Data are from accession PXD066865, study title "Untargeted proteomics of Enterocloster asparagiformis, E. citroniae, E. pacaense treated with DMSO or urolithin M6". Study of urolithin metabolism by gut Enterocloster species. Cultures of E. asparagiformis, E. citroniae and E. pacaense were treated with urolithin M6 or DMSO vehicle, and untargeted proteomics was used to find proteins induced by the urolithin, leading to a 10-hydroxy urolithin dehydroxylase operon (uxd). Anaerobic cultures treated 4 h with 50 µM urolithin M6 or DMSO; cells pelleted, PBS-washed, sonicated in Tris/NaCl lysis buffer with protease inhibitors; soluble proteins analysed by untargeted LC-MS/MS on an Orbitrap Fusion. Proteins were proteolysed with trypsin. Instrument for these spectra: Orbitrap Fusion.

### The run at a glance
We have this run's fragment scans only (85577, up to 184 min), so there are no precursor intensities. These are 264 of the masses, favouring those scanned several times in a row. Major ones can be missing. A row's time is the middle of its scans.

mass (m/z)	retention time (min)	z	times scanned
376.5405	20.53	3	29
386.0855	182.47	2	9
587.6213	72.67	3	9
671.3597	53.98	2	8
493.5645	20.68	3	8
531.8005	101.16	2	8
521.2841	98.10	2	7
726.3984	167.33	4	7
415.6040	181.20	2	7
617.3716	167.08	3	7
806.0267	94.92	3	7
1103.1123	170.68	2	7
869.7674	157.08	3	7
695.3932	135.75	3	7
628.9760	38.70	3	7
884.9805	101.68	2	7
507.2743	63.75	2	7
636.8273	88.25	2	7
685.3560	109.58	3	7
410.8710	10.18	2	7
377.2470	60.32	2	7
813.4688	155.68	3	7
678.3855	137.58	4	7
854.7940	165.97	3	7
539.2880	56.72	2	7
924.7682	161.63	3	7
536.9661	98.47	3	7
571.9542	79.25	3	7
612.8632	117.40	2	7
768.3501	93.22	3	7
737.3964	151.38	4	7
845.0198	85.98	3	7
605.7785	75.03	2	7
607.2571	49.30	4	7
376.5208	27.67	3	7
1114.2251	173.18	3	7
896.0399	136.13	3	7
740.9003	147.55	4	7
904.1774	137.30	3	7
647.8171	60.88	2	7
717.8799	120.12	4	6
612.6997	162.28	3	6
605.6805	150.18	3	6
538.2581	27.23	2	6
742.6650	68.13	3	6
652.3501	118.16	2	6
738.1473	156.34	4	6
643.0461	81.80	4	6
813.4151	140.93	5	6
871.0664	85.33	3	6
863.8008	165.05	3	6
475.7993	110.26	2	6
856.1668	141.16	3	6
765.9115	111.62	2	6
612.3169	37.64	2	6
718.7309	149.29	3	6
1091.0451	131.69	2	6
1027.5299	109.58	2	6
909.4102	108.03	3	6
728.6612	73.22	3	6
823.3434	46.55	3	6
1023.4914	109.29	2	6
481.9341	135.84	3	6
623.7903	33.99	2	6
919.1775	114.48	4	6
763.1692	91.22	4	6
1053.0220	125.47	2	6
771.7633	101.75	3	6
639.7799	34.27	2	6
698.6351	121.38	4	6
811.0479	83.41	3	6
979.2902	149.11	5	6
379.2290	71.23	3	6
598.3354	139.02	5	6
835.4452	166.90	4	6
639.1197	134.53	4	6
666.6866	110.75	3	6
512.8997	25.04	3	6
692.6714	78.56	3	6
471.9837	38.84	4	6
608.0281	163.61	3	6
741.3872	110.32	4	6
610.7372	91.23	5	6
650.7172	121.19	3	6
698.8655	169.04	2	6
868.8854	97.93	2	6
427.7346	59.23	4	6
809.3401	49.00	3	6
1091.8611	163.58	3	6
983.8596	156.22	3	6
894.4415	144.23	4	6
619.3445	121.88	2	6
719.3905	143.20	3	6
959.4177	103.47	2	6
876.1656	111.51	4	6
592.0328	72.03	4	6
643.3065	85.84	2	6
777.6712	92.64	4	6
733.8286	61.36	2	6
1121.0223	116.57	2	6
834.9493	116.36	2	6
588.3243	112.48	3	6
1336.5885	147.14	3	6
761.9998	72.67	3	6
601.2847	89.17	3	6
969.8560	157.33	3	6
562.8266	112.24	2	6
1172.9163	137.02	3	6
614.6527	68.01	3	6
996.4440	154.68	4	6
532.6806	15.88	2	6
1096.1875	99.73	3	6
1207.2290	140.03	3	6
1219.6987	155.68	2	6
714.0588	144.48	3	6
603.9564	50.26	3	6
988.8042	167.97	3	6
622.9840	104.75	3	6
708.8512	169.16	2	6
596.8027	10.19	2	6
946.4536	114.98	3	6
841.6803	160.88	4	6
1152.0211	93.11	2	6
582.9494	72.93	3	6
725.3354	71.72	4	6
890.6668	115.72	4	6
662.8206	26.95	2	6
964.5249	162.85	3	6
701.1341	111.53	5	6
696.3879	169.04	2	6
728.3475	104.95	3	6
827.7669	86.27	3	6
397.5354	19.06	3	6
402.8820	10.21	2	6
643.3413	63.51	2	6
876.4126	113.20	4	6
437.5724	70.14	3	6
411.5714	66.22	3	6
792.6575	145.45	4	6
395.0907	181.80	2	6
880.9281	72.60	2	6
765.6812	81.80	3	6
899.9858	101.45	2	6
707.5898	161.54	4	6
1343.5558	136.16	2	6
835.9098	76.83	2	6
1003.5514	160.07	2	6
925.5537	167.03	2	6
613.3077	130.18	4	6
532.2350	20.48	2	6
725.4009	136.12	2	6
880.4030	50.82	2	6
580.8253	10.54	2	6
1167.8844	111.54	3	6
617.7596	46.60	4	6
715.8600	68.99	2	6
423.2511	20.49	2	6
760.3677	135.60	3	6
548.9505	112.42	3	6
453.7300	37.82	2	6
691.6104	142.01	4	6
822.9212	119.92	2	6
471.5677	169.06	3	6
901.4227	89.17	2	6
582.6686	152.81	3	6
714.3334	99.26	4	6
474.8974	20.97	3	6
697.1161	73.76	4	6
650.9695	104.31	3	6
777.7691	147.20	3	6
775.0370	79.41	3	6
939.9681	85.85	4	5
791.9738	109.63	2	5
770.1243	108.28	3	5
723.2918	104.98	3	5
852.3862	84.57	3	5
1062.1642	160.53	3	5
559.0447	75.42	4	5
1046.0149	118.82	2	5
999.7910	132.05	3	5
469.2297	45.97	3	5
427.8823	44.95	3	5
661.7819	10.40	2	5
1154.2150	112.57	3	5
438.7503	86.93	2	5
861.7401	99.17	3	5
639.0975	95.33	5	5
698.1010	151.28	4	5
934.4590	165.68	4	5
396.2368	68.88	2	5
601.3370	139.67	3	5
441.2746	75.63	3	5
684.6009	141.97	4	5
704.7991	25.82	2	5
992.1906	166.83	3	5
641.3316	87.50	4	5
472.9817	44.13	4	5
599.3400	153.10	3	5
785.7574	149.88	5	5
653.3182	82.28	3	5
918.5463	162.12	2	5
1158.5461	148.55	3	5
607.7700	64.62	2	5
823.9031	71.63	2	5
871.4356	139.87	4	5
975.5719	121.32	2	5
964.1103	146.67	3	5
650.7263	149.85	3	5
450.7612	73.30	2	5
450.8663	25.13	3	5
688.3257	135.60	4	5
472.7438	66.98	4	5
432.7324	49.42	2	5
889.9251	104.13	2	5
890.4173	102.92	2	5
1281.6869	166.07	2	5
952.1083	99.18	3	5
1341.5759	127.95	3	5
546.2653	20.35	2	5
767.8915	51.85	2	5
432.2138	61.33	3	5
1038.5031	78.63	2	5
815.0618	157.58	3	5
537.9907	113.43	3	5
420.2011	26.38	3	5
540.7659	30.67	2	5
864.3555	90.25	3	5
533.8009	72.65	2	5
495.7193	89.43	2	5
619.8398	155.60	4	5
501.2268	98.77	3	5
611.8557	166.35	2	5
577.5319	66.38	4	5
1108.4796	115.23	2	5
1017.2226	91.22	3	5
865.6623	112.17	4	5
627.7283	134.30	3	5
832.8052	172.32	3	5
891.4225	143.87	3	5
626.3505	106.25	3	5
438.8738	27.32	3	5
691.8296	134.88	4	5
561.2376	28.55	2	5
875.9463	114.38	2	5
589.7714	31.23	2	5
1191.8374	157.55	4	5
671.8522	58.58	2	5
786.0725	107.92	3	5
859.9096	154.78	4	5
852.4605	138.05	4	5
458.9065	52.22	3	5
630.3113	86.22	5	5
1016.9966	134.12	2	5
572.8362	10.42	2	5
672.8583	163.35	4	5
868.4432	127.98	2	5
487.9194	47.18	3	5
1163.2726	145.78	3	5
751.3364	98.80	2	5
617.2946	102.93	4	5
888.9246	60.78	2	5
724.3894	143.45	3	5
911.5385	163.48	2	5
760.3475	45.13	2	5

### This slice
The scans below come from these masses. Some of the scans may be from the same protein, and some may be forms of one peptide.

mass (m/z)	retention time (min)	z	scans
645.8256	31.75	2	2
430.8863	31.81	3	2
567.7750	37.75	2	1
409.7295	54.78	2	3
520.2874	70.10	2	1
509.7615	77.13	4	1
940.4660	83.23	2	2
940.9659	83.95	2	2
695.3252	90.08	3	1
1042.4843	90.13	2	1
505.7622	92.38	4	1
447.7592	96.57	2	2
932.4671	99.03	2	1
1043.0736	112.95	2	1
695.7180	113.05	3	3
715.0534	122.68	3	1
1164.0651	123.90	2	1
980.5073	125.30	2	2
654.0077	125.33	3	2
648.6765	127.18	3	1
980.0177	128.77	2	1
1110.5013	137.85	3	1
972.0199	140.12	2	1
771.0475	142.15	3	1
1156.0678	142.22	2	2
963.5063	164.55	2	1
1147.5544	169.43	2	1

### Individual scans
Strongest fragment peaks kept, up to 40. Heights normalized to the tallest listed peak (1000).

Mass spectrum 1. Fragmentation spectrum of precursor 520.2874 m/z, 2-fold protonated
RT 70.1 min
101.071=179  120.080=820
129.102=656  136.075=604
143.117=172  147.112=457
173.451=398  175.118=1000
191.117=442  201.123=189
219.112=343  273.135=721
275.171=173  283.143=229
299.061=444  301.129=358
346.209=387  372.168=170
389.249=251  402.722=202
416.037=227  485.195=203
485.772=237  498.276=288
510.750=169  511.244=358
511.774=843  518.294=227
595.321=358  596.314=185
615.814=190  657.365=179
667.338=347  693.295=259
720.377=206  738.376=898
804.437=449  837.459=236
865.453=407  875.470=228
Possible sequences: {"FAFRETLR": "50%", "FAFRETIR": "50%"}
Protein: Elongation factor G (ABID13_001107, A0A3E2VL23, Enterocloster citroniae)
Peak labels, assuming the first: 175.118 (y1+) | 511.774 (parent-NH3++) | 120.080 (Imm-F) | 804.437 (y6-NH3+) | 191.117 (a2+) | 865.453 (b7+) | 219.112 (b2+) | 389.249 (y3+) | 837.459 (a7+) | 875.470 (y7-NH3+) | 518.294 (y4+) | 402.722 (y6-NH3++) | 657.365 (y5-NH3+)

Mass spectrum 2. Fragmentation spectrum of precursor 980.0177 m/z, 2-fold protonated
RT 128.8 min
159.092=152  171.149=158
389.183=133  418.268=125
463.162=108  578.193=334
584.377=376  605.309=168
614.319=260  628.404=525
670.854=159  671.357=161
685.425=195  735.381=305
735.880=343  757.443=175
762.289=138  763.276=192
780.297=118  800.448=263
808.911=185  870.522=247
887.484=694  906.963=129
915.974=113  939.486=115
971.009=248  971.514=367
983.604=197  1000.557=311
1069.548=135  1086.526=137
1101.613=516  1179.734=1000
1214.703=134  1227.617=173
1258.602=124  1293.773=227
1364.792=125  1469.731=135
Possible sequences: {"QGFM(+15.99)DANPVLLEPIASLK": "99%"}
Protein: Elongation factor G (ABID13_001107, A0A3E2VL23, Enterocloster citroniae)
Peak labels: 1179.734 (y11+) | 887.484 (y16++) | 628.404 (y6+) | 971.514 (parent-NH3++) | 578.193 (b5-NH3+) | 971.009 (parent-H2O++) | 870.522 (y8+) | 1293.773 (y12+) | 983.604 (y9+) | 763.276 (b7-NH3+) | 757.443 (y7+) | 762.289 (b7-H2O+) | 418.268 (y4+) | 1364.792 (y13+) | 780.297 (b7+) | 915.974 (y17++) | 463.162 (b4-NH3+)

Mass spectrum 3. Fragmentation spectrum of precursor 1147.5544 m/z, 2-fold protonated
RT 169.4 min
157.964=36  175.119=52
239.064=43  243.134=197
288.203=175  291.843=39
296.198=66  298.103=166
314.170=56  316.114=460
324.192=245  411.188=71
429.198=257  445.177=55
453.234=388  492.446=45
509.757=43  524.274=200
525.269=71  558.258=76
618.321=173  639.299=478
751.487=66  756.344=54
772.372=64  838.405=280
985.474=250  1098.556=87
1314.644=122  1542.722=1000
Possible sequences: {"(-17.03)-QVIEADIPMSELFGYNTDLR": "99%"}
Protein: Elongation factor G (ABID13_001107, A0A3E2VL23, Enterocloster citroniae)
Peak labels: 1542.722 (y13+) | 639.299 (b6+) | 316.114 (EAD internal) | 453.234 (b4+) | 838.405 (y7+) | 429.198 (IEAD internal) | 985.474 (y8+) | 324.192 (b3+) | 524.274 (b5+) | 243.134 (IE internal) | 288.203 (y2+) | 618.321 (y5+) | 298.103 (EAD-H2O internal) | 1314.644 (y11+) | 1098.556 (y9+) | 558.258 (PMSEL internal) | 296.198 (a3+) | 314.170 (IEA internal) | 445.177 (PMSE internal) | 175.119 (y1+)

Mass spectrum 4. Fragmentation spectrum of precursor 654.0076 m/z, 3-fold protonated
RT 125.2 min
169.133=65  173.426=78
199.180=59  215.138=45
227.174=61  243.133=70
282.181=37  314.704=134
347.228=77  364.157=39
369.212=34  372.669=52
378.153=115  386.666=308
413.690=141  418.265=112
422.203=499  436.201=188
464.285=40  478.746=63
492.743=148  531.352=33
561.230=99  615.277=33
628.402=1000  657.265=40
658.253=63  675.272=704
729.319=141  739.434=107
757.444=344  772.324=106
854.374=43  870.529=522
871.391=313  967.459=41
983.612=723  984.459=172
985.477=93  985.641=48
Compared with scan 2, the neutral mass is about 0.98 Da heavier. Recurring here: scan 2's y4+, y6+, y7+, y8+ and y9+.
Possible sequences: {"QGFM(+15.99)DAN(+0.98)PVLLEPIASLK": "55%", "Q(+0.98)GFM(+15.99)DANPVLLEPIASLK": "35%"}
Protein: Elongation factor G (ABID13_001107, A0A3E2VL23, Enterocloster citroniae)
Peak labels, assuming the first: 628.402 (y6+) | 983.612 (y9+) | 870.529 (y8+) | 757.444 (y7+) | 314.704 (y6++) | 418.265 (y4+) | 739.434 (y7-H2O+) | 347.228 (y3+) | 243.133 (LE internal) | 227.174 (LL internal) | 199.180 (LL-CO internal) | 215.138 (LE-CO internal) | 282.181 (PIA internal) | 369.212 (PIAS internal) | 531.352 (y5+)

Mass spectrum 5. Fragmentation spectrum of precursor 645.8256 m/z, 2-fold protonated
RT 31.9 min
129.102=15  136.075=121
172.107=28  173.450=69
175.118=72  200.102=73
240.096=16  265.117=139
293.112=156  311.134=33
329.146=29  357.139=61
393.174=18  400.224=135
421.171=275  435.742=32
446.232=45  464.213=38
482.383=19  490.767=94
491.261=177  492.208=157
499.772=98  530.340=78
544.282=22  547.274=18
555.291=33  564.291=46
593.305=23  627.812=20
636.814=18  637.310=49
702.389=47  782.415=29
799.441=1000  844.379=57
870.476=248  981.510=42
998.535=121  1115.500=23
Possible sequences: {"YEQAPGDVQKR": "99%"}
Protein: Elongation factor G (ABID13_001107, A0A3E2VL23, Enterocloster citroniae)
Peak labels: 799.441 (y7+) | 421.171 (b3+) | 870.476 (y8+) | 491.261 (y9-NH3++) | 492.208 (b4+) | 293.112 (b2+) | 265.117 (a2+) | 400.224 (y7++) | 998.535 (y9+) | 136.075 (Imm-Y) | 499.772 (y9++) | 490.767 (y9-H2O++) | 530.340 (y4+) | 200.102 (QA internal) | 175.118 (y1+) | 637.310 (parent-NH3++) | 702.389 (y6+) | 564.291 (y10++) | 981.510 (y9-NH3+) | 464.213 (a4+) | 555.291 (y10-H2O++) | 311.134 (EQA-H2O internal) | 435.742 (y8++) | 329.146 (EQA internal) | 782.415 (y7-NH3+) | 172.107 (QA-CO internal) | 636.814 (parent-H2O++) | 393.174 (a3+)

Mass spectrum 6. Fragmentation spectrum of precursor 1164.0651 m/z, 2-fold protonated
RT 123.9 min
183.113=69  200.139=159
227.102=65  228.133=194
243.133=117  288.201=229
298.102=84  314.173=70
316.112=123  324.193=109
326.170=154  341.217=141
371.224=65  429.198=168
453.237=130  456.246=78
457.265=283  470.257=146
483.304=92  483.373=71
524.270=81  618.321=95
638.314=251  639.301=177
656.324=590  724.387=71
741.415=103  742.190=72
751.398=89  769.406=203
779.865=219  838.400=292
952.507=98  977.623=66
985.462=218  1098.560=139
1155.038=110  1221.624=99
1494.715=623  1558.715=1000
Against scan 3, this peptide measures about 33.02 Da heavier. Shared peaks include that scan's y2+, y5+, y7+, y8+ and y9+.
Possible sequences: {"QVIEADIPM(+15.99)SELFGYNTDLR": "99%"}
Protein: Elongation factor G (ABID13_001107, A0A3E2VL23, Enterocloster citroniae)
Peak labels: 1558.715 (y13+) | 1494.715 (y13-CH4SO+) | 656.324 (b6+) | 838.400 (y7+) | 638.314 (b6-H2O+) | 288.201 (y2+) | 779.865 (y13++) | 985.462 (y8+) | 769.406 (b7+) | 228.133 (b2+) | 639.301 (b6-NH3+) | 429.198 (IEAD internal) | 200.139 (a2+) | 326.170 (DIP internal) | 470.257 (b4+) | 341.217 (b3+) | 1098.560 (y9+) | 453.237 (b4-NH3+) | 316.112 (EAD internal) | 243.133 (IE internal) | 1155.038 (parent-H2O++) | 324.193 (b3-NH3+) | 741.415 (a7+) | 618.321 (y5+) | 751.398 (b7-H2O+) | 298.102 (EAD-H2O internal) | 524.270 (b5-NH3+)

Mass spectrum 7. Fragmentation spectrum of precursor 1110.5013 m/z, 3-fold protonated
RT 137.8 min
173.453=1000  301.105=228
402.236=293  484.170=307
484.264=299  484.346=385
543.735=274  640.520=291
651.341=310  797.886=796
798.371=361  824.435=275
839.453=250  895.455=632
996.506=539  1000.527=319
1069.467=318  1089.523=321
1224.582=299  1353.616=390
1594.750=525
Possible sequences: {"QSGGHGQYGDVIMEFEPSGDLETPFVFEEK": "60%"}
Protein: Elongation factor G (ABID13_001107, A0A3E2VL23, Enterocloster citroniae), if the peptide is right
Peak labels: 797.886 (y14++) | 895.455 (y7+) | 996.506 (y8+) | 1594.750 (y14+) | 651.341 (y5+) | 543.735 (b11++)

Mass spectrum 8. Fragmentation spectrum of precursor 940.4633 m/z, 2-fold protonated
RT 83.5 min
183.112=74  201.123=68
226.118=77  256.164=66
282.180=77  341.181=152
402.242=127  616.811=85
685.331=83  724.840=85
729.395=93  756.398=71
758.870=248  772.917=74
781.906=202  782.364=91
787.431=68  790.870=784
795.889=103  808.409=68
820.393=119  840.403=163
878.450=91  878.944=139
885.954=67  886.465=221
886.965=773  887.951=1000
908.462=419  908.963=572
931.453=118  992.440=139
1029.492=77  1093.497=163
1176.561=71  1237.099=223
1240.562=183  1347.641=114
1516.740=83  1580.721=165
Possible sequences: {"VTVPDKFTGDVM(+15.99)GDLNR": "90%"}
Protein: Elongation factor G (ABID13_001107, A0A3E2VL23, Enterocloster citroniae)
Peak labels: 790.870 (y14++) | 908.963 (parent-CH4SO++ iso1) | 908.462 (parent-CH4SO++) | 758.870 (y14-CH4SO++) | 1240.562 (y11+) | 1580.721 (y14+) | 840.403 (y15++) | 1093.497 (y10+) | 341.181 (PDK internal) | 992.440 (y9+) | 402.242 (y3+) | 820.393 (y7+) | 931.453 (parent-H2O++) | 782.364 (y14-NH3++) | 1516.740 (y14-CH4SO+) | 282.180 (b3-H2O+) | 1029.492 (y10-CH4SO+) | 183.112 (b2-H2O+) | 1176.561 (y11-CH4SO+) | 756.398 (y7-CH4SO+) | 201.123 (b2+) | 787.431 (b7+) | 808.409 (y15-CH4SO++)

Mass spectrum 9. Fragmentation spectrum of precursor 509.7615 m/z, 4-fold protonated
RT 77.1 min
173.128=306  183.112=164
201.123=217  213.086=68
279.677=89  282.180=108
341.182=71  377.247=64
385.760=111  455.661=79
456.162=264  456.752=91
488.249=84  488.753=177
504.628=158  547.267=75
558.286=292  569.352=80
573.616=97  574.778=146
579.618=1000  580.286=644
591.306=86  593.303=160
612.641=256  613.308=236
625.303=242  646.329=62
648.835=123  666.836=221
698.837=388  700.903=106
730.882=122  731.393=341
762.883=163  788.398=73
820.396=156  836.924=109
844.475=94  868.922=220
Possible sequences: {"VTVPDKFTGDVM(+15.99)GDLNRR": "99%"}
Protein: Elongation factor G (ABID13_001107, A0A3E2VL23, Enterocloster citroniae)
Peak labels: 579.618 (y15+++) | 698.837 (y12++) | 173.128 (a2+) | 612.641 (y16+++) | 625.303 (y11++) | 666.836 (y12-CH4SO++) | 868.922 (y15++) | 201.123 (b2+) | 488.753 (y8++) | 183.112 (b2-H2O+) | 762.883 (y13++) | 593.303 (y11-CH4SO++) | 820.396 (y14++) | 574.778 (y10++) | 730.882 (y13-CH4SO++) | 836.924 (y15-CH4SO++) | 282.180 (b3-H2O+) | 456.752 (y8-CH4SO++) | 279.677 (y4++) | 488.249 (PDKF internal) | 547.267 (y14+++) | 788.398 (y14-CH4SO++) | 341.182 (PDK internal) | 213.086 (PD internal) | 646.329 (y17+++)

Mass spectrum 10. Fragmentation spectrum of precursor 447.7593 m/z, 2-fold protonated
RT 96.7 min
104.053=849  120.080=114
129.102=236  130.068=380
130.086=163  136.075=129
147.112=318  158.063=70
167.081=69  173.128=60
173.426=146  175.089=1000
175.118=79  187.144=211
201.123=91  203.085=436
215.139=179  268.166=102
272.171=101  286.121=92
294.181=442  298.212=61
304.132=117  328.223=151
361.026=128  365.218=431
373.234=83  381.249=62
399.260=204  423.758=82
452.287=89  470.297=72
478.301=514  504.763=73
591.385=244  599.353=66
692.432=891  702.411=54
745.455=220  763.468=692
Possible sequences: {"MATILAFK": "99%"}
Protein: Elongation factor G (ABID13_001107, A0A3E2VL23, Enterocloster citroniae)
Peak labels: 175.089 (a2+) | 692.432 (y6+) | 104.053 (Imm-M) | 763.468 (y7+) | 478.301 (y4+) | 294.181 (y2+) | 203.085 (b2+) | 365.218 (y3+) | 147.112 (y1+) | 591.385 (y5+) | 129.102 (y1-H2O+) | 745.455 (y7-H2O+) | 187.144 (TI-CO internal) | 399.260 (ATIL internal) | 215.139 (TI internal) | 130.086 (y1-NH3+) | 328.223 (TIL internal) | 304.132 (b3+) | 120.080 (Imm-F) | 286.121 (b3-H2O+) | 373.234 (y7-H2O++) | 298.212 (ILA internal)

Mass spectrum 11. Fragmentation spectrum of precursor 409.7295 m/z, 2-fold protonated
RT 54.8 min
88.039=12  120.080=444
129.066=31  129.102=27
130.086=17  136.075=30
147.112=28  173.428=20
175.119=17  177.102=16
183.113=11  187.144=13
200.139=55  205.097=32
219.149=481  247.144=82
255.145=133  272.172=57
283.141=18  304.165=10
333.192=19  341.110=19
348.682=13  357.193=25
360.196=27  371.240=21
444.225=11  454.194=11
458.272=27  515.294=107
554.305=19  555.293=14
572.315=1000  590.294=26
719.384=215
Possible sequences: {"VFGGSVPR": "99%"}
Protein: Elongation factor G (ABID13_001107, A0A3E2VL23, Enterocloster citroniae)
Peak labels: 572.315 (y6+) | 219.149 (a2+) | 120.080 (Imm-F) | 719.384 (y7+) | 255.145 (y2-NH3+) | 515.294 (y5+) | 247.144 (b2+) | 272.172 (y2+) | 205.097 (FG internal) | 458.272 (y4+) | 360.196 (y7++) | 371.240 (y3+) | 554.305 (y6-H2O+) | 175.119 (y1+) | 177.102 (FG-CO internal) | 555.293 (y6-NH3+) | 304.165 (b3+)

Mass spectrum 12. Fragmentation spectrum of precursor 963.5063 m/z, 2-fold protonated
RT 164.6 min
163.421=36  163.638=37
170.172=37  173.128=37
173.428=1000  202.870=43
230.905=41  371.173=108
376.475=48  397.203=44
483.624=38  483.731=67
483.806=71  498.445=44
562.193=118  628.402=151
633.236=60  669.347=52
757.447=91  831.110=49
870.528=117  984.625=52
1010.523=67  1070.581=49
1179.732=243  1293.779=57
Against scan 2, this peptide measures about 33.02 Da lighter. The peaks in common include that scan's y6+, y7+, y8+, y11+ and y12+.
Possible sequences: {"(-17.03)-QGFMDANPVLLEPIASLK": "90%"}
Protein: Elongation factor G (ABID13_001107, A0A3E2VL23, Enterocloster citroniae)
Peak labels: 1179.732 (y11+) | 628.402 (y6+) | 562.193 (b5+) | 870.528 (y8+) | 757.447 (y7+) | 633.236 (b6+) | 1293.779 (y12+)

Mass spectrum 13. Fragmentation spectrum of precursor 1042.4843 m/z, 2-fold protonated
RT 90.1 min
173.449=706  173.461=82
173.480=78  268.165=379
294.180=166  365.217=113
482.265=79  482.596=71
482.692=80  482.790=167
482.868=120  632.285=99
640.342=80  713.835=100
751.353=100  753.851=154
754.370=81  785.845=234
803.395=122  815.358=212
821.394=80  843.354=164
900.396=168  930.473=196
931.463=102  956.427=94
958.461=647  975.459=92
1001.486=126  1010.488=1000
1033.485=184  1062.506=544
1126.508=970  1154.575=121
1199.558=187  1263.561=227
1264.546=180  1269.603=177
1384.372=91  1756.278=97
Possible sequences: {"ATLLDGSYHPVDSSEM(+15.99)AFK": "99%"}
Protein: Elongation factor G (ABID13_001107, A0A3E2VL23, Enterocloster citroniae)
Peak labels: 1010.488 (parent-CH4SO++) | 1126.508 (y10+) | 958.461 (b9+) | 1062.506 (y10-CH4SO+) | 268.165 (b3-H2O+) | 785.845 (y14++) | 1263.561 (y11+) | 815.358 (y7+) | 1199.558 (y11-CH4SO+) | 1033.485 (parent-H2O++) | 1269.603 (b12+) | 294.180 (y2+) | 843.354 (y15++) | 803.395 (b8-H2O+) | 1154.575 (b11+) | 365.217 (y3+) | 632.285 (y11++) | 821.394 (b8+)

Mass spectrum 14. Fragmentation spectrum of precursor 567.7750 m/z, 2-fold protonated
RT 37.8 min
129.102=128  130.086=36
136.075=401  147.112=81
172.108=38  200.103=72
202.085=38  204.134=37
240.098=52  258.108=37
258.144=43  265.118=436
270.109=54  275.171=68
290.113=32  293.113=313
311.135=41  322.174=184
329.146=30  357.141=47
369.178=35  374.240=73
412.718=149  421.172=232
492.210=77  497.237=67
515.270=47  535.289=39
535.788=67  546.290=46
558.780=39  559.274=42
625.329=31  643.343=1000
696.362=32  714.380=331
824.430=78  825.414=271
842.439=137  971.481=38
Against scan 5, this peptide measures about 156.10 Da lighter. The peaks in common include scan 5's b2+, b3+ and b4+. Shifted by that mass, divided by the ion's charge: that scan's y4+ to 374.240 (y3+ here), y6+ to 546.290 (y5+ here), y7+ to 643.343 (y6+ here), y7++ to 322.174 (y6++ here), y8+ to 714.380 (y7+ here).
Possible sequences: {"YEQAPGDVQK": "99%"}
Protein: Elongation factor G (ABID13_001107, A0A3E2VL23, Enterocloster citroniae)
Peak labels: 643.343 (y6+) | 265.118 (a2+) | 136.075 (Imm-Y) | 714.380 (y7+) | 293.113 (b2+) | 825.414 (y8-NH3+) | 421.172 (b3+) | 322.174 (y6++) | 412.718 (y8-H2O++) | 842.439 (y8+) | 129.102 (y1-H2O+) | 147.112 (y1+) | 824.430 (y8-H2O+) | 492.210 (b4+) | 374.240 (y3+) | 200.103 (QA internal) | 275.171 (y2+) | 497.237 (PGDVQ internal) | 270.109 (PGD internal) | 240.098 (EQ-H2O internal) | 546.290 (y5+) | 258.144 (y2-NH3+) | 311.135 (EQA-H2O internal) | 172.108 (QA-CO internal) | 971.481 (y9+) | 258.108 (EQ internal) | 130.086 (y1-NH3+) | 369.178 (PGDV internal) | 696.362 (y7-H2O+) | 625.329 (y6-H2O+) | 329.146 (EQA internal)

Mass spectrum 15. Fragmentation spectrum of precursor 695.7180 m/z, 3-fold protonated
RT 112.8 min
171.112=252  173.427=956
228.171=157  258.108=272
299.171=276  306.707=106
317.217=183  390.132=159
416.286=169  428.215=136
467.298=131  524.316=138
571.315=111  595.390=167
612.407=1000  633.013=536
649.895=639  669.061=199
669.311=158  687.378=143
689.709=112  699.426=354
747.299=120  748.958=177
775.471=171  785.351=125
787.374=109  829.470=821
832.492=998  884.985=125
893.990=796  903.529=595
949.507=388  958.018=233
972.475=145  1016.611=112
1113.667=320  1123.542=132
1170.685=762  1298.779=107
Possible sequences: {"GLQEC[+58.0055]VVKGPLAGYPVVGLK": "90%"}
Protein: Elongation factor G (ABID13_001107, A0A3E2VL23, Enterocloster citroniae)
Peak labels: 612.407 (y6+) | 832.492 (y8+) | 829.470 (y16++) | 893.990 (y17++) | 1170.685 (y12+) | 649.895 (y13++) | 903.529 (y9+) | 949.507 (y18-NH3++) | 699.426 (y14++) | 1113.667 (y11+) | 299.171 (b3+) | 258.108 (QE internal) | 171.112 (b2+) | 958.018 (y18++) | 317.217 (y3+) | 748.958 (y15++) | 775.471 (y7+) | 416.286 (y4+) | 390.132 (EC[+58.0055]V internal) | 228.171 (VK internal) | 972.475 (b9+) | 428.215 (b4+) | 689.709 (parent-H2O+++) | 1016.611 (y10+) | 1298.779 (y13+) | 306.707 (y6++)

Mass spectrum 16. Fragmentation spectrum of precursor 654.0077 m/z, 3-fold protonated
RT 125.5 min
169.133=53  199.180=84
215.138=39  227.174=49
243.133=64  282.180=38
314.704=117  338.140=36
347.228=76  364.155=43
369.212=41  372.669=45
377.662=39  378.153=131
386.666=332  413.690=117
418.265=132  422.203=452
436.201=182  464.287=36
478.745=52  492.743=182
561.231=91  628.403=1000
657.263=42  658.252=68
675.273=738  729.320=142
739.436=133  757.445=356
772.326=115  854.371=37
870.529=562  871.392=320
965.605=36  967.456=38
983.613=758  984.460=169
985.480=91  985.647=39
Against scan 2, this peptide measures about 0.98 Da heavier. Recurring here: that scan's y4+, y6+, y7+, y8+ and y9+.
Possible sequences: {"QGFM(+15.99)DAN(+0.98)PVLLEPIASLK": "55%", "Q(+0.98)GFM(+15.99)DANPVLLEPIASLK": "30%"}
Protein: Elongation factor G (ABID13_001107, A0A3E2VL23, Enterocloster citroniae)
Peak labels, assuming the first: 628.403 (y6+) | 983.613 (y9+) | 870.529 (y8+) | 757.445 (y7+) | 739.436 (y7-H2O+) | 418.265 (y4+) | 314.704 (y6++) | 199.180 (LL-CO internal) | 347.228 (y3+) | 243.133 (LE internal) | 227.174 (LL internal) | 369.212 (PIAS internal) | 215.138 (LE-CO internal) | 282.180 (PIA internal) | 965.605 (y9-H2O+)

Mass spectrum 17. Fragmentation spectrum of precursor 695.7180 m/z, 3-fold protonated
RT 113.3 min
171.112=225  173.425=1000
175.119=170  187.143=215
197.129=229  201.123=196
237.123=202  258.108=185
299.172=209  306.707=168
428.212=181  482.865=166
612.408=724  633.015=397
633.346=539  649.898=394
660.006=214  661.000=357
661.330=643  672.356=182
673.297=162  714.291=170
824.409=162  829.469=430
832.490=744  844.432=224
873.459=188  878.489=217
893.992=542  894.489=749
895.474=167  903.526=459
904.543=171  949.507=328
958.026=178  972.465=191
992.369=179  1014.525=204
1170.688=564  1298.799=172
The same precursor as scan 15. Shared peaks include scan 15's y8+, y9+, y12+, y13+, y13++, y16++, y17++ and y18++.
Possible sequences: {"GLQEC[+58.0055]VVKGPLAGYPVVGLK": "90%"}
Protein: Elongation factor G (ABID13_001107, A0A3E2VL23, Enterocloster citroniae)
Peak labels: 894.489 (y17++ iso1) | 832.490 (y8+) | 612.408 (y6+) | 1170.688 (y12+) | 893.992 (y17++) | 903.526 (y9+) | 829.469 (y16++) | 649.898 (y13++) | 949.507 (y18-NH3++) | 197.129 (PV internal) | 171.112 (b2+) | 299.172 (b3+) | 258.108 (QE internal) | 428.212 (b4+) | 958.026 (y18++) | 1298.799 (y13+) | 306.707 (y6++)

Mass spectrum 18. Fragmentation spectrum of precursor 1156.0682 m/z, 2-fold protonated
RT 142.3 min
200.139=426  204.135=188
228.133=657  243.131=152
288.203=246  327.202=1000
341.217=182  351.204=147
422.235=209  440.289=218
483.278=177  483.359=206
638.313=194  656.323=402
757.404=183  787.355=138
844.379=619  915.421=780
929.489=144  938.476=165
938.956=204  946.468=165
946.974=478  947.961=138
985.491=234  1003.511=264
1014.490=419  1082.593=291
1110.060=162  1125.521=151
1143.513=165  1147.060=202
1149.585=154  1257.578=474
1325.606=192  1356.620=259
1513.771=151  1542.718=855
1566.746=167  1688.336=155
Compared with scan 6, the neutral mass is about 15.99 Da lighter. Shared peaks include that scan's b2+, b3+, b6+ and y2+. Shifted by that mass: that scan's y13+ to 1542.718.
Possible sequences: {"QVIEADIPMSELFGYNTDLR": "90%"}
Protein: Elongation factor G (ABID13_001107, A0A3E2VL23, Enterocloster citroniae)
Peak labels: 1542.718 (y13+) | 228.133 (b2+) | 200.139 (a2+) | 656.323 (b6+) | 288.203 (y2+) | 1147.060 (parent-H2O++) | 638.313 (b6-H2O+) | 341.217 (b3+)

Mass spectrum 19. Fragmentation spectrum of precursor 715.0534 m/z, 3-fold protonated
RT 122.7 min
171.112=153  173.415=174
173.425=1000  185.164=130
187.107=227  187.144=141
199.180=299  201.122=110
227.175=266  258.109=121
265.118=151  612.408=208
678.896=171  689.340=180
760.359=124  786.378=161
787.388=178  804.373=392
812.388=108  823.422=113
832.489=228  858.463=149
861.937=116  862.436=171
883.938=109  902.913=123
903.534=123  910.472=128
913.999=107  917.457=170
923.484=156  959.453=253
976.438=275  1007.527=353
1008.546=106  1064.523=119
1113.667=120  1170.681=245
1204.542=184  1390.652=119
Possible sequences: {"GLQEC[+58.0055]VVK[+58.0055]GPLAGYPVVGLK": "40%"}
Protein: Elongation factor G (ABID13_001107, A0A3E2VL23, Enterocloster citroniae), if the peptide is right
Peak labels: 1170.681 (y12+) | 832.489 (y8+) | 612.408 (y6+) | 678.896 (y13++) | 171.112 (b2+) | 858.463 (y16++) | 903.534 (y9+) | 1113.667 (y11+) | 913.999 (y17-H2O++)

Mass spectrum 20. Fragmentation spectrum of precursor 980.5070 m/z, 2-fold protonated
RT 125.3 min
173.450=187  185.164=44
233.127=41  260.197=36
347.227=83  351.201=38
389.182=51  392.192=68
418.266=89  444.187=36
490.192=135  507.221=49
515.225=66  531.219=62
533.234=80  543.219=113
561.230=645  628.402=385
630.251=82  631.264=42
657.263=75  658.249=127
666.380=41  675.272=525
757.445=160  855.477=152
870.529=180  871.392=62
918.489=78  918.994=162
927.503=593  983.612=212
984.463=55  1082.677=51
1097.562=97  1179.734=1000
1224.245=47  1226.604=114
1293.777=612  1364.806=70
Compared with scan 2, this peptide measures about 0.98 Da heavier. The peaks in common include scan 2's y4+, y6+, y7+, y8+, y9+, y11+, y12+ and y13+.
Possible sequences: {"Q(+0.98)GFM(+15.99)DANPVLLEPIASLK": "90%"}
Protein: Elongation factor G (ABID13_001107, A0A3E2VL23, Enterocloster citroniae)
Peak labels: 1179.734 (y11+) | 1293.777 (y12+) | 628.402 (y6+) | 983.612 (y9+) | 870.529 (y8+) | 757.445 (y7+) | 418.266 (y4+) | 347.227 (y3+) | 1364.806 (y13+) | 1082.677 (y10+) | 260.197 (y2+)

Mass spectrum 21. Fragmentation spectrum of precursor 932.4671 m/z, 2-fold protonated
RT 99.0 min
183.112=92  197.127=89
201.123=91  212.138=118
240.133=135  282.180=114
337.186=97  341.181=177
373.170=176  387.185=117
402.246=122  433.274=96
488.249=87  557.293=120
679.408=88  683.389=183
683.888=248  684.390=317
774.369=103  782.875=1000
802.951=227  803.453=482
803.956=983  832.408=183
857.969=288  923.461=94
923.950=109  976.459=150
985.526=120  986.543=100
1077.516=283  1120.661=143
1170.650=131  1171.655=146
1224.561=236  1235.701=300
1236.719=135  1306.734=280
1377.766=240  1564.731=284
Compared with scan 8, this peptide measures about 15.99 Da lighter. The peaks in common include scan 8's b2+ and y3+. Shifted by that mass, divided by the ion's charge: that scan's y9+ to 976.459, y10+ to 1077.516, y11+ to 1224.561, y14+ to 1564.731, y14++ to 782.875.
Possible sequences: {"VTVPDKFTGDVMGDLNR": "90%"}
Protein: Elongation factor G (ABID13_001107, A0A3E2VL23, Enterocloster citroniae)
Peak labels: 782.875 (y14++) | 1564.731 (y14+) | 1077.516 (y10+) | 1224.561 (y11+) | 832.408 (y15++) | 341.181 (PDK internal) | 373.170 (TGDV internal) | 976.459 (y9+) | 402.246 (y3+) | 282.180 (b3-H2O+) | 923.950 (parent-NH3++) | 774.369 (y14-NH3++) | 923.461 (parent-H2O++) | 183.112 (b2-H2O+) | 201.123 (b2+) | 488.249 (PDKF internal)

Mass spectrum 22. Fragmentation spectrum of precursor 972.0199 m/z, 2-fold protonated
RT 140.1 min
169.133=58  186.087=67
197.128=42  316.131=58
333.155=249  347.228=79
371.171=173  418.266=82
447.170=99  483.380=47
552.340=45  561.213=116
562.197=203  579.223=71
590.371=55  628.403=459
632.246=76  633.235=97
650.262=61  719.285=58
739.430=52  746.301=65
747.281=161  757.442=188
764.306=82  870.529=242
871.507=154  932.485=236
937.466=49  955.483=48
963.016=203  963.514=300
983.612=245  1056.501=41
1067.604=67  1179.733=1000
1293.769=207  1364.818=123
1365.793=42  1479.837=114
Relative to scan 2, the neutral mass is about 16.00 Da lighter. Recurring here: scan 2's y4+, y6+, y7+, y8+, y9+, y11+, y12+ and y13+. Moved by the same mass: scan 2's b7+ to 764.306.
Possible sequences: {"QGFMDANPVLLEPIASLK": "99%"}
Protein: Elongation factor G (ABID13_001107, A0A3E2VL23, Enterocloster citroniae)
Peak labels: 1179.733 (y11+) | 628.403 (y6+) | 963.514 (parent-NH3++) | 333.155 (b3+) | 983.612 (y9+) | 870.529 (y8+) | 1293.769 (y12+) | 963.016 (parent-H2O++) | 562.197 (b5-NH3+) | 757.442 (y7+) | 747.281 (b7-NH3+) | 1364.818 (y13+) | 561.213 (b5-H2O+) | 1479.837 (y14+) | 447.170 (b4-NH3+) | 633.235 (b6-NH3+) | 418.266 (y4+) | 764.306 (b7+) | 347.228 (y3+) | 632.246 (b6-H2O+) | 579.223 (b5+) | 186.087 (b2+) | 746.301 (b7-H2O+) | 650.262 (b6+) | 316.131 (b3-NH3+) | 169.133 (PV-CO internal) | 590.371 (y11++) | 739.430 (y7-H2O+) | 552.340 (PVLLE internal) | 197.128 (PV internal)

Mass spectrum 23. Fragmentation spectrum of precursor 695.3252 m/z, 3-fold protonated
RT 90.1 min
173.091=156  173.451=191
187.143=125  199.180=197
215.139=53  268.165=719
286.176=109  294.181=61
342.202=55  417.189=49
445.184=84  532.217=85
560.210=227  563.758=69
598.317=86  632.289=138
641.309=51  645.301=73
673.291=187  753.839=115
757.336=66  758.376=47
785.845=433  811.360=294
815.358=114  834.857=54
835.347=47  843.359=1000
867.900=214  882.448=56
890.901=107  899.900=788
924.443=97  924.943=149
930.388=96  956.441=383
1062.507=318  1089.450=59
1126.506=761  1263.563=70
Same neutral mass as scan 13, at another charge and at about the same time. Shared peaks include that scan's y2+, y7+, y10+, y11+, y11++, y14++ and y15++.
Possible sequences: {"ATLLDGSYHPVDSSEM(+15.99)AFK": "99%"}
Protein: Elongation factor G (ABID13_001107, A0A3E2VL23, Enterocloster citroniae)
Peak labels: 843.359 (y15++) | 899.900 (y16++) | 1126.506 (y10+) | 268.165 (b3-H2O+) | 785.845 (y14++) | 956.441 (y17++) | 1062.507 (y10-CH4SO+) | 811.360 (y15-CH4SO++) | 867.900 (y16-CH4SO++) | 173.091 (b2+) | 924.943 (y17-CH4SO++ iso1) | 632.289 (y11++) | 187.143 (TL-CO internal) | 815.358 (y7+) | 286.176 (b3+) | 890.901 (y16-H2O++) | 924.443 (y17-CH4SO++) | 930.388 (y8+) | 445.184 (GSYH internal) | 1263.563 (y11+) | 563.758 (y10++) | 757.336 (y13++) | 294.181 (y2+) | 342.202 (LLD internal) | 215.139 (TL internal)

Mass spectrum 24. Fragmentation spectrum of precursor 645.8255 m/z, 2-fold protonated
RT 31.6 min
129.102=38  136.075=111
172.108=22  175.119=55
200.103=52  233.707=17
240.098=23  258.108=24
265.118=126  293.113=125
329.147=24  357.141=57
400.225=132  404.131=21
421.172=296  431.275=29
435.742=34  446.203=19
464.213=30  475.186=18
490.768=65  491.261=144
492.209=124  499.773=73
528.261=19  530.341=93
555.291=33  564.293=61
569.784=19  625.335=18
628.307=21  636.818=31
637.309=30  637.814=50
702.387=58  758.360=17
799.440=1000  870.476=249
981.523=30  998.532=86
Same precursor as scan 5 and at about the same time. Recurring here: that scan's y6+, y7+, y7++, y8+, y8++, y9+, y9++ and y10++.
Possible sequences: {"YEQAPGDVQKR": "99%"}
Protein: Elongation factor G (ABID13_001107, A0A3E2VL23, Enterocloster citroniae)
Peak labels: 799.440 (y7+) | 421.172 (b3+) | 870.476 (y8+) | 491.261 (y9-NH3++) | 400.225 (y7++) | 265.118 (a2+) | 293.113 (b2+) | 492.209 (b4+) | 136.075 (Imm-Y) | 530.341 (y4+) | 998.532 (y9+) | 499.773 (y9++) | 490.768 (y9-H2O++) | 564.293 (y10++) | 702.387 (y6+) | 175.119 (y1+) | 200.103 (QA internal) | 435.742 (y8++) | 555.291 (y10-H2O++) | 636.818 (parent-H2O++) | 464.213 (a4+) | 637.309 (parent-NH3++) | 431.275 (y3+) | 258.108 (EQ internal) | 329.147 (EQA internal) | 240.098 (EQ-H2O internal) | 172.108 (QA-CO internal) | 475.186 (b4-NH3+)

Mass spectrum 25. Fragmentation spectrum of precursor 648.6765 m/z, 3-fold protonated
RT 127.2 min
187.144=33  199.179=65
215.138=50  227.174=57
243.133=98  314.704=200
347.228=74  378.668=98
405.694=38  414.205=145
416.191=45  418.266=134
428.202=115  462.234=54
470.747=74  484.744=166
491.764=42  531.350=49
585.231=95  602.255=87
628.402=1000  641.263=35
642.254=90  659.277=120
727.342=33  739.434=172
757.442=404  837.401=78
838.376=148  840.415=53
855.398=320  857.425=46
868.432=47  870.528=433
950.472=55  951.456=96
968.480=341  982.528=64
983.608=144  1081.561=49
Possible sequences: {"Q(+0.98)GFMDANPVLLEPIASLK": "45%", "QGFMDAN(+0.98)PVLLEPIASLK": "45%"}
Protein: Elongation factor G (ABID13_001107, A0A3E2VL23, Enterocloster citroniae)
Peak labels, assuming the first: 628.402 (y6+) | 870.528 (y8+) | 757.442 (y7+) | 314.704 (y6++) | 739.434 (y7-H2O+) | 983.608 (y9+) | 418.266 (y4+) | 243.133 (LE internal) | 347.228 (y3+) | 199.179 (LL-CO internal) | 227.174 (LL internal) | 215.138 (LE-CO internal) | 531.350 (y5+)

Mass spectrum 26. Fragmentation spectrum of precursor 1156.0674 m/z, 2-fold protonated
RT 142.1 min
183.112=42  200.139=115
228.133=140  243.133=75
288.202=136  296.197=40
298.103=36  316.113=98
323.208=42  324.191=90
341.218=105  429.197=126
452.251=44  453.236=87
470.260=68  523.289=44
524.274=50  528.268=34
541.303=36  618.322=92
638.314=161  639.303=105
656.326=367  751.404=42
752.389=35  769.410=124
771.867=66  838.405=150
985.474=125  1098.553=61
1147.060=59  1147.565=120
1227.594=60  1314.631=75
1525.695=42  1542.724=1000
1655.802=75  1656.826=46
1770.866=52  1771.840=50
The same precursor as scan 18 and at about the same time. The peaks in common include scan 18's b2+, b3+, b6+, y2+ and y13+.
Possible sequences: {"QVIEADIPMSELFGYNTDLR": "99%"}
Protein: Elongation factor G (ABID13_001107, A0A3E2VL23, Enterocloster citroniae)
Peak labels: 1542.724 (y13+) | 656.326 (b6+) | 638.314 (b6-H2O+) | 838.405 (y7+) | 228.133 (b2+) | 288.202 (y2+) | 429.197 (IEAD internal) | 985.474 (y8+) | 769.410 (b7+) | 1147.565 (parent-NH3++) | 200.139 (a2+) | 639.303 (b6-NH3+) | 341.218 (b3+) | 316.113 (EAD internal) | 618.322 (y5+) | 324.191 (b3-NH3+) | 453.236 (b4-NH3+) | 243.133 (IE internal) | 1314.631 (y11+) | 1655.802 (y14+) | 470.260 (b4+) | 771.867 (y13++) | 1098.553 (y9+) | 1227.594 (y10+) | 1147.060 (parent-H2O++) | 524.274 (b5-NH3+) | 523.289 (b5-H2O+) | 452.251 (b4-H2O+) | 1525.695 (y13-NH3+) | 323.208 (b3-H2O+) | 751.404 (b7-H2O+) | 541.303 (b5+) | 298.103 (EAD-H2O internal) | 752.389 (b7-NH3+)

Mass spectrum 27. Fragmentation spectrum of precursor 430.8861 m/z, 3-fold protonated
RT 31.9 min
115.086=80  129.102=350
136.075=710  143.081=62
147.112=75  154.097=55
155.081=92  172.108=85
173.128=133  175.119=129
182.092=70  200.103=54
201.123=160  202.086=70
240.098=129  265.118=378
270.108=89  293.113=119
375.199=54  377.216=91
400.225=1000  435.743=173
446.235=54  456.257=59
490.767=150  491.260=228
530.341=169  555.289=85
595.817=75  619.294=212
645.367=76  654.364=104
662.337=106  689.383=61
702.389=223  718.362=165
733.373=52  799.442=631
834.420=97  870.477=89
The same neutral mass as scan 24, in a different charge state and at about the same time. The peaks in common include scan 24's b2+, y1+, y4+, y6+, y7+, y7++, y8+ and y8++.
Possible sequences: {"YEQAPGDVQKR": "99%"}
Protein: Elongation factor G (ABID13_001107, A0A3E2VL23, Enterocloster citroniae)
Peak labels: 400.225 (y7++) | 136.075 (Imm-Y) | 799.442 (y7+) | 265.118 (a2+) | 491.260 (y9-NH3++) | 702.389 (y6+) | 435.743 (y8++) | 530.341 (y4+) | 490.767 (y9-H2O++) | 175.119 (y1+) | 293.113 (b2+) | 155.081 (PG internal) | 870.477 (y8+) | 270.108 (PGD internal) | 555.289 (y10-H2O++) | 172.108 (QA-CO internal) | 645.367 (y5+) | 200.103 (QA internal)

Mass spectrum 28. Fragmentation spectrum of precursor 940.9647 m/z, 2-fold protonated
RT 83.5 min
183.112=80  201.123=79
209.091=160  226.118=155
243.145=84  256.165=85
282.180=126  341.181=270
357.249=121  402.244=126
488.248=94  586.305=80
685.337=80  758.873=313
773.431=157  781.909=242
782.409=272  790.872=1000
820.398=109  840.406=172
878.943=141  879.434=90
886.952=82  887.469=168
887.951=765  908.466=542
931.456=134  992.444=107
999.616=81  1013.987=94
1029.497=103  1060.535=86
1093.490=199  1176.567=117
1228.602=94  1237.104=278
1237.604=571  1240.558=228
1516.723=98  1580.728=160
Possible sequences: {"VTVPDKFTGDVM(+15.99)GDLNR at M+1": "90%"}
Protein: Elongation factor G (ABID13_001107, A0A3E2VL23, Enterocloster citroniae)
Peak labels: 790.872 (y14++) | 908.466 (parent-CH4SO++) | 758.873 (y14-CH4SO++) | 341.181 (PDK internal) | 1240.558 (y11+) | 1093.490 (y10+) | 840.406 (y15++) | 1580.728 (y14+) | 931.456 (parent-H2O++) | 402.244 (y3+) | 282.180 (b3-H2O+) | 1176.567 (y11-CH4SO+) | 820.398 (y7+) | 992.444 (y9+) | 1029.497 (y10-CH4SO+) | 488.248 (PDKF internal) | 1060.535 (b10+) | 183.112 (b2-H2O+) | 201.123 (b2+)

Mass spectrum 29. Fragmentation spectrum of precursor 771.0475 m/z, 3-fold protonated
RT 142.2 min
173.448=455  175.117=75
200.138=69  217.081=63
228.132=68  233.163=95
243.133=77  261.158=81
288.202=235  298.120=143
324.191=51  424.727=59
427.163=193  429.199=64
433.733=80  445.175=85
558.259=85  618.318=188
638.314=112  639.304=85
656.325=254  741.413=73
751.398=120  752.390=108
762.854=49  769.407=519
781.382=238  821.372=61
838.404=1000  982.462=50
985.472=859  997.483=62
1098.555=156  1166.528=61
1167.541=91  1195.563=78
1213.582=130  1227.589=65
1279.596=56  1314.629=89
Same neutral mass as scan 26, in a different charge state and at about the same time. Recurring here: that scan's b7+, y2+, y5+, y7+, y8+, y9+, y10+ and y11+.
Possible sequences: {"QVIEADIPMSELFGYNTDLR": "99%"}
Protein: Elongation factor G (ABID13_001107, A0A3E2VL23, Enterocloster citroniae)
Peak labels: 838.404 (y7+) | 985.472 (y8+) | 769.407 (b7+) | 656.325 (b6+) | 781.382 (y6+) | 288.202 (y2+) | 618.318 (y5+) | 1098.555 (y9+) | 1213.582 (b11+) | 751.398 (b7-H2O+) | 638.314 (b6-H2O+) | 233.163 (LF-CO internal) | 1314.629 (y11+) | 445.175 (PMSE internal) | 639.304 (b6-NH3+) | 558.259 (PMSEL internal) | 261.158 (LF internal) | 1195.563 (b11-H2O+) | 243.133 (IE internal) | 175.117 (y1+) | 741.413 (a7+) | 200.138 (a2+) | 228.132 (b2+) | 1227.589 (y10+) | 429.199 (IEAD internal) | 217.081 (SE internal) | 821.372 (y7-NH3+) | 324.191 (b3-NH3+) | 762.854 (y13-H2O++)

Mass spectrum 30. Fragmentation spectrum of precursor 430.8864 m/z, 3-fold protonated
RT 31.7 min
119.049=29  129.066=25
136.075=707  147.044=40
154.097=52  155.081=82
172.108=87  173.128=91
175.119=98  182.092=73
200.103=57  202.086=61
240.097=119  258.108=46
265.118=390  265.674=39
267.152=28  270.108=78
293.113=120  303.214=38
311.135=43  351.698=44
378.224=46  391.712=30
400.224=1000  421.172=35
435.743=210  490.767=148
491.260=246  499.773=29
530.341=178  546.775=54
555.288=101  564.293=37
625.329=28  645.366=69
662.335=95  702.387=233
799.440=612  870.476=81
The same neutral mass as scan 5, in a different charge state and at about the same time. Shared peaks include scan 5's y4+, y6+, y7+, y7++, y8+, y8++, y9++ and y10++.
Possible sequences: {"YEQAPGDVQKR": "99%"}
Protein: Elongation factor G (ABID13_001107, A0A3E2VL23, Enterocloster citroniae)
Peak labels: 400.224 (y7++) | 136.075 (Imm-Y) | 799.440 (y7+) | 265.118 (a2+) | 491.260 (y9-NH3++) | 702.387 (y6+) | 435.743 (y8++) | 530.341 (y4+) | 490.767 (y9-H2O++) | 293.113 (b2+) | 240.097 (EQ-H2O internal) | 555.288 (y10-H2O++) | 175.119 (y1+) | 172.108 (QA-CO internal) | 155.081 (PG internal) | 870.476 (y8+) | 270.108 (PGD internal) | 645.366 (y5+) | 200.103 (QA internal) | 258.108 (EQ internal) | 351.698 (y6++) | 265.674 (y4++) | 303.214 (y2+) | 564.293 (y10++) | 421.172 (b3+) | 391.712 (y7-NH3++) | 499.773 (y9++) | 625.329 (PGDVQK internal)

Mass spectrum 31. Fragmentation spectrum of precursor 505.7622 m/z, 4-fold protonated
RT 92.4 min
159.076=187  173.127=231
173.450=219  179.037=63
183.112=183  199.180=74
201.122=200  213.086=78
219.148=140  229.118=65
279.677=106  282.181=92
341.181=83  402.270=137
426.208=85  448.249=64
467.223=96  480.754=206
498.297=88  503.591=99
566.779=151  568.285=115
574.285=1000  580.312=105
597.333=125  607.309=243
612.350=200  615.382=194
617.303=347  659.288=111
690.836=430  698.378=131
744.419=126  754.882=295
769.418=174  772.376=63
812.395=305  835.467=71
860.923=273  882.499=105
Compared with scan 9, the neutral mass is about 16.00 Da lighter. The peaks in common include that scan's b2+ and y4++. Moved by the same mass, divided by the ion's charge: that scan's y8++ to 480.754, y10++ to 566.779, y11++ to 617.303, y12++ to 690.836, y13++ to 754.882.
Possible sequences: {"VTVPDKFTGDVMGDLNRR": "99%"}
Protein: Elongation factor G (ABID13_001107, A0A3E2VL23, Enterocloster citroniae)
Peak labels: 574.285 (y15+++) | 690.836 (y12++) | 617.303 (y11++) | 812.395 (y14++) | 754.882 (y13++) | 860.923 (y15++) | 607.309 (y16+++) | 173.127 (a2+) | 480.754 (y8++) | 201.122 (b2+) | 159.076 (TG internal) | 183.112 (b2-H2O+) | 769.418 (b7-H2O+) | 566.779 (y10++) | 279.677 (y4++) | 503.591 (y13+++) | 282.181 (b3-H2O+) | 341.181 (PDK internal) | 213.086 (PD internal) | 229.118 (DL internal)

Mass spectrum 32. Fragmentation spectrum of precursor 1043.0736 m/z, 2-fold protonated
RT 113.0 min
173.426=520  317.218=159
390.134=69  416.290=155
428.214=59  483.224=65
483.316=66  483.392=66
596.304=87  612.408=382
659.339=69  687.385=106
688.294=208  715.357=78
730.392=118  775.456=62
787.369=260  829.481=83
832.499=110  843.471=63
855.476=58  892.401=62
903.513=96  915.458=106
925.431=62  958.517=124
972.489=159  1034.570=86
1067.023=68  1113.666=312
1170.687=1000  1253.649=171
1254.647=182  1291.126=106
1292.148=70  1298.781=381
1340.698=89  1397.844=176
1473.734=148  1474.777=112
Same neutral mass as scan 15, in a different charge state and at about the same time. The peaks in common include scan 15's y6+, y7+, y8+, y9+, y11+, y12+, y13+ and y16++.
Possible sequences: {"GLQEC[+58.0055]VVKGPLAGYPVVGLK": "90%"}
Protein: Elongation factor G (ABID13_001107, A0A3E2VL23, Enterocloster citroniae)
Peak labels: 1170.687 (y12+) | 612.408 (y6+) | 1298.781 (y13+) | 1113.666 (y11+) | 787.369 (b7+) | 688.294 (b6+) | 1254.647 (b12+ iso1) | 1397.844 (y14+) | 1253.649 (b12+) | 972.489 (b9+) | 317.218 (y3+) | 416.290 (y4+) | 1473.734 (b14+) | 832.499 (y8+) | 915.458 (b8+) | 903.513 (y9+) | 1034.570 (parent-NH3++) | 829.481 (y16++) | 390.134 (EC[+58.0055]V internal) | 775.456 (y7+) | 428.214 (b4+)

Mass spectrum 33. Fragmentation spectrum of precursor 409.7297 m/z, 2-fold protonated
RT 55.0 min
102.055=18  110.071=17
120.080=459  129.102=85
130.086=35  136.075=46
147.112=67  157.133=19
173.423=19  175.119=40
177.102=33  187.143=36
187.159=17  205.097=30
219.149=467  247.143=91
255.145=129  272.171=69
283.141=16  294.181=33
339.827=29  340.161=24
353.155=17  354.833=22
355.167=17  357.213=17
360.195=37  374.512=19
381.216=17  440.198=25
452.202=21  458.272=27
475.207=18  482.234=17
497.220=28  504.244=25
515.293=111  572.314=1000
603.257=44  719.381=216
Same precursor as scan 11 and at about the same time. The peaks in common include scan 11's b2+, y1+, y2+, y4+, y5+, y6+, y7+ and y7++.
Possible sequences: {"VFGGSVPR": "99%"}
Protein: Elongation factor G (ABID13_001107, A0A3E2VL23, Enterocloster citroniae)
Peak labels: 572.314 (y6+) | 219.149 (a2+) | 120.080 (Imm-F) | 719.381 (y7+) | 255.145 (y2-NH3+) | 515.293 (y5+) | 247.143 (b2+) | 272.171 (y2+) | 175.119 (y1+) | 360.195 (y7++) | 177.102 (FG-CO internal) | 205.097 (FG internal) | 458.272 (y4+)

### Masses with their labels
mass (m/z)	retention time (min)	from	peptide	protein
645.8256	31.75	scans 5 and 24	YEQAPGDVQKR	Elongation factor G (A0A3E2VL23)
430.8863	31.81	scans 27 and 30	YEQAPGDVQKR	Elongation factor G (A0A3E2VL23)
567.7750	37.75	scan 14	YEQAPGDVQK	Elongation factor G (A0A3E2VL23)
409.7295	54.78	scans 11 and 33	VFGGSVPR	Elongation factor G (A0A3E2VL23)
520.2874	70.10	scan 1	FAFRETLR (I or L uncertain)	Elongation factor G (A0A3E2VL23)
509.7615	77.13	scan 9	VTVPDKFTGDVM(+15.99)GDLNRR	Elongation factor G (A0A3E2VL23)
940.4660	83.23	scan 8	VTVPDKFTGDVM(+15.99)GDLNR	Elongation factor G (A0A3E2VL23)
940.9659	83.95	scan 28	VTVPDKFTGDVM(+15.99)GDLNR at M+1	Elongation factor G (A0A3E2VL23)
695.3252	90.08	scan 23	ATLLDGSYHPVDSSEM(+15.99)AFK	Elongation factor G (A0A3E2VL23)
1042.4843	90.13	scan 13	ATLLDGSYHPVDSSEM(+15.99)AFK	Elongation factor G (A0A3E2VL23)
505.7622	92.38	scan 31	VTVPDKFTGDVMGDLNRR	Elongation factor G (A0A3E2VL23)
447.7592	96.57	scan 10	MATILAFK	Elongation factor G (A0A3E2VL23)
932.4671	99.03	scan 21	VTVPDKFTGDVMGDLNR	Elongation factor G (A0A3E2VL23)
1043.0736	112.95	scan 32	GLQEC[+58.0055]VVKGPLAGYPVVGLK	Elongation factor G (A0A3E2VL23)
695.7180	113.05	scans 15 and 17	GLQEC[+58.0055]VVKGPLAGYPVVGLK	Elongation factor G (A0A3E2VL23)
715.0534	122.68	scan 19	GLQEC[+58.0055]VVK[+58.0055]GPLAGYPVVGLK (only a guess)	Elongation factor G (A0A3E2VL23), if the peptide is right
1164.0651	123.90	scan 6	QVIEADIPM(+15.99)SELFGYNTDLR	Elongation factor G (A0A3E2VL23)
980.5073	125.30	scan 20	Q(+0.98)GFM(+15.99)DANPVLLEPIASLK	Elongation factor G (A0A3E2VL23)
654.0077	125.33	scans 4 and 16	QGFM(+15.99)DAN(+0.98)PVLLEPIASLK (uncertain)	Elongation factor G (A0A3E2VL23)
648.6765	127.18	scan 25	Q(+0.98)GFMDANPVLLEPIASLK (uncertain)	Elongation factor G (A0A3E2VL23)
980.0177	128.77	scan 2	QGFM(+15.99)DANPVLLEPIASLK	Elongation factor G (A0A3E2VL23)
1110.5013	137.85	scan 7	QSGGHGQYGDVIMEFEPSGDLETPFVFEEK (uncertain)	Elongation factor G (A0A3E2VL23), if the peptide is right
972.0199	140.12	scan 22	QGFMDANPVLLEPIASLK	Elongation factor G (A0A3E2VL23)
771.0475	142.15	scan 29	QVIEADIPMSELFGYNTDLR	Elongation factor G (A0A3E2VL23)
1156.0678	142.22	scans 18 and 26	QVIEADIPMSELFGYNTDLR	Elongation factor G (A0A3E2VL23)
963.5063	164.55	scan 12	(-17.03)-QGFMDANPVLLEPIASLK	Elongation factor G (A0A3E2VL23)
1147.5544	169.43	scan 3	(-17.03)-QVIEADIPMSELFGYNTDLR	Elongation factor G (A0A3E2VL23)

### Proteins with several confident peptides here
- Scans 1, 2, 3, 4, 5, 6, 8, 9, 10, 11, 12, 13, 14, 15, 16, 17, 18, 20, 21, 22, 23, 24, 25, 26, 27, 28, 29, 30, 31, 32 and 33: 11 peptides of Elongation factor G (ABID13_001107, A0A3E2VL23, Enterocloster citroniae). These scans cover residues 479-486, 528-535, 544-626, 641-660 and 676-686 of its 698 residues. Scans 7 and 19 may belong here too.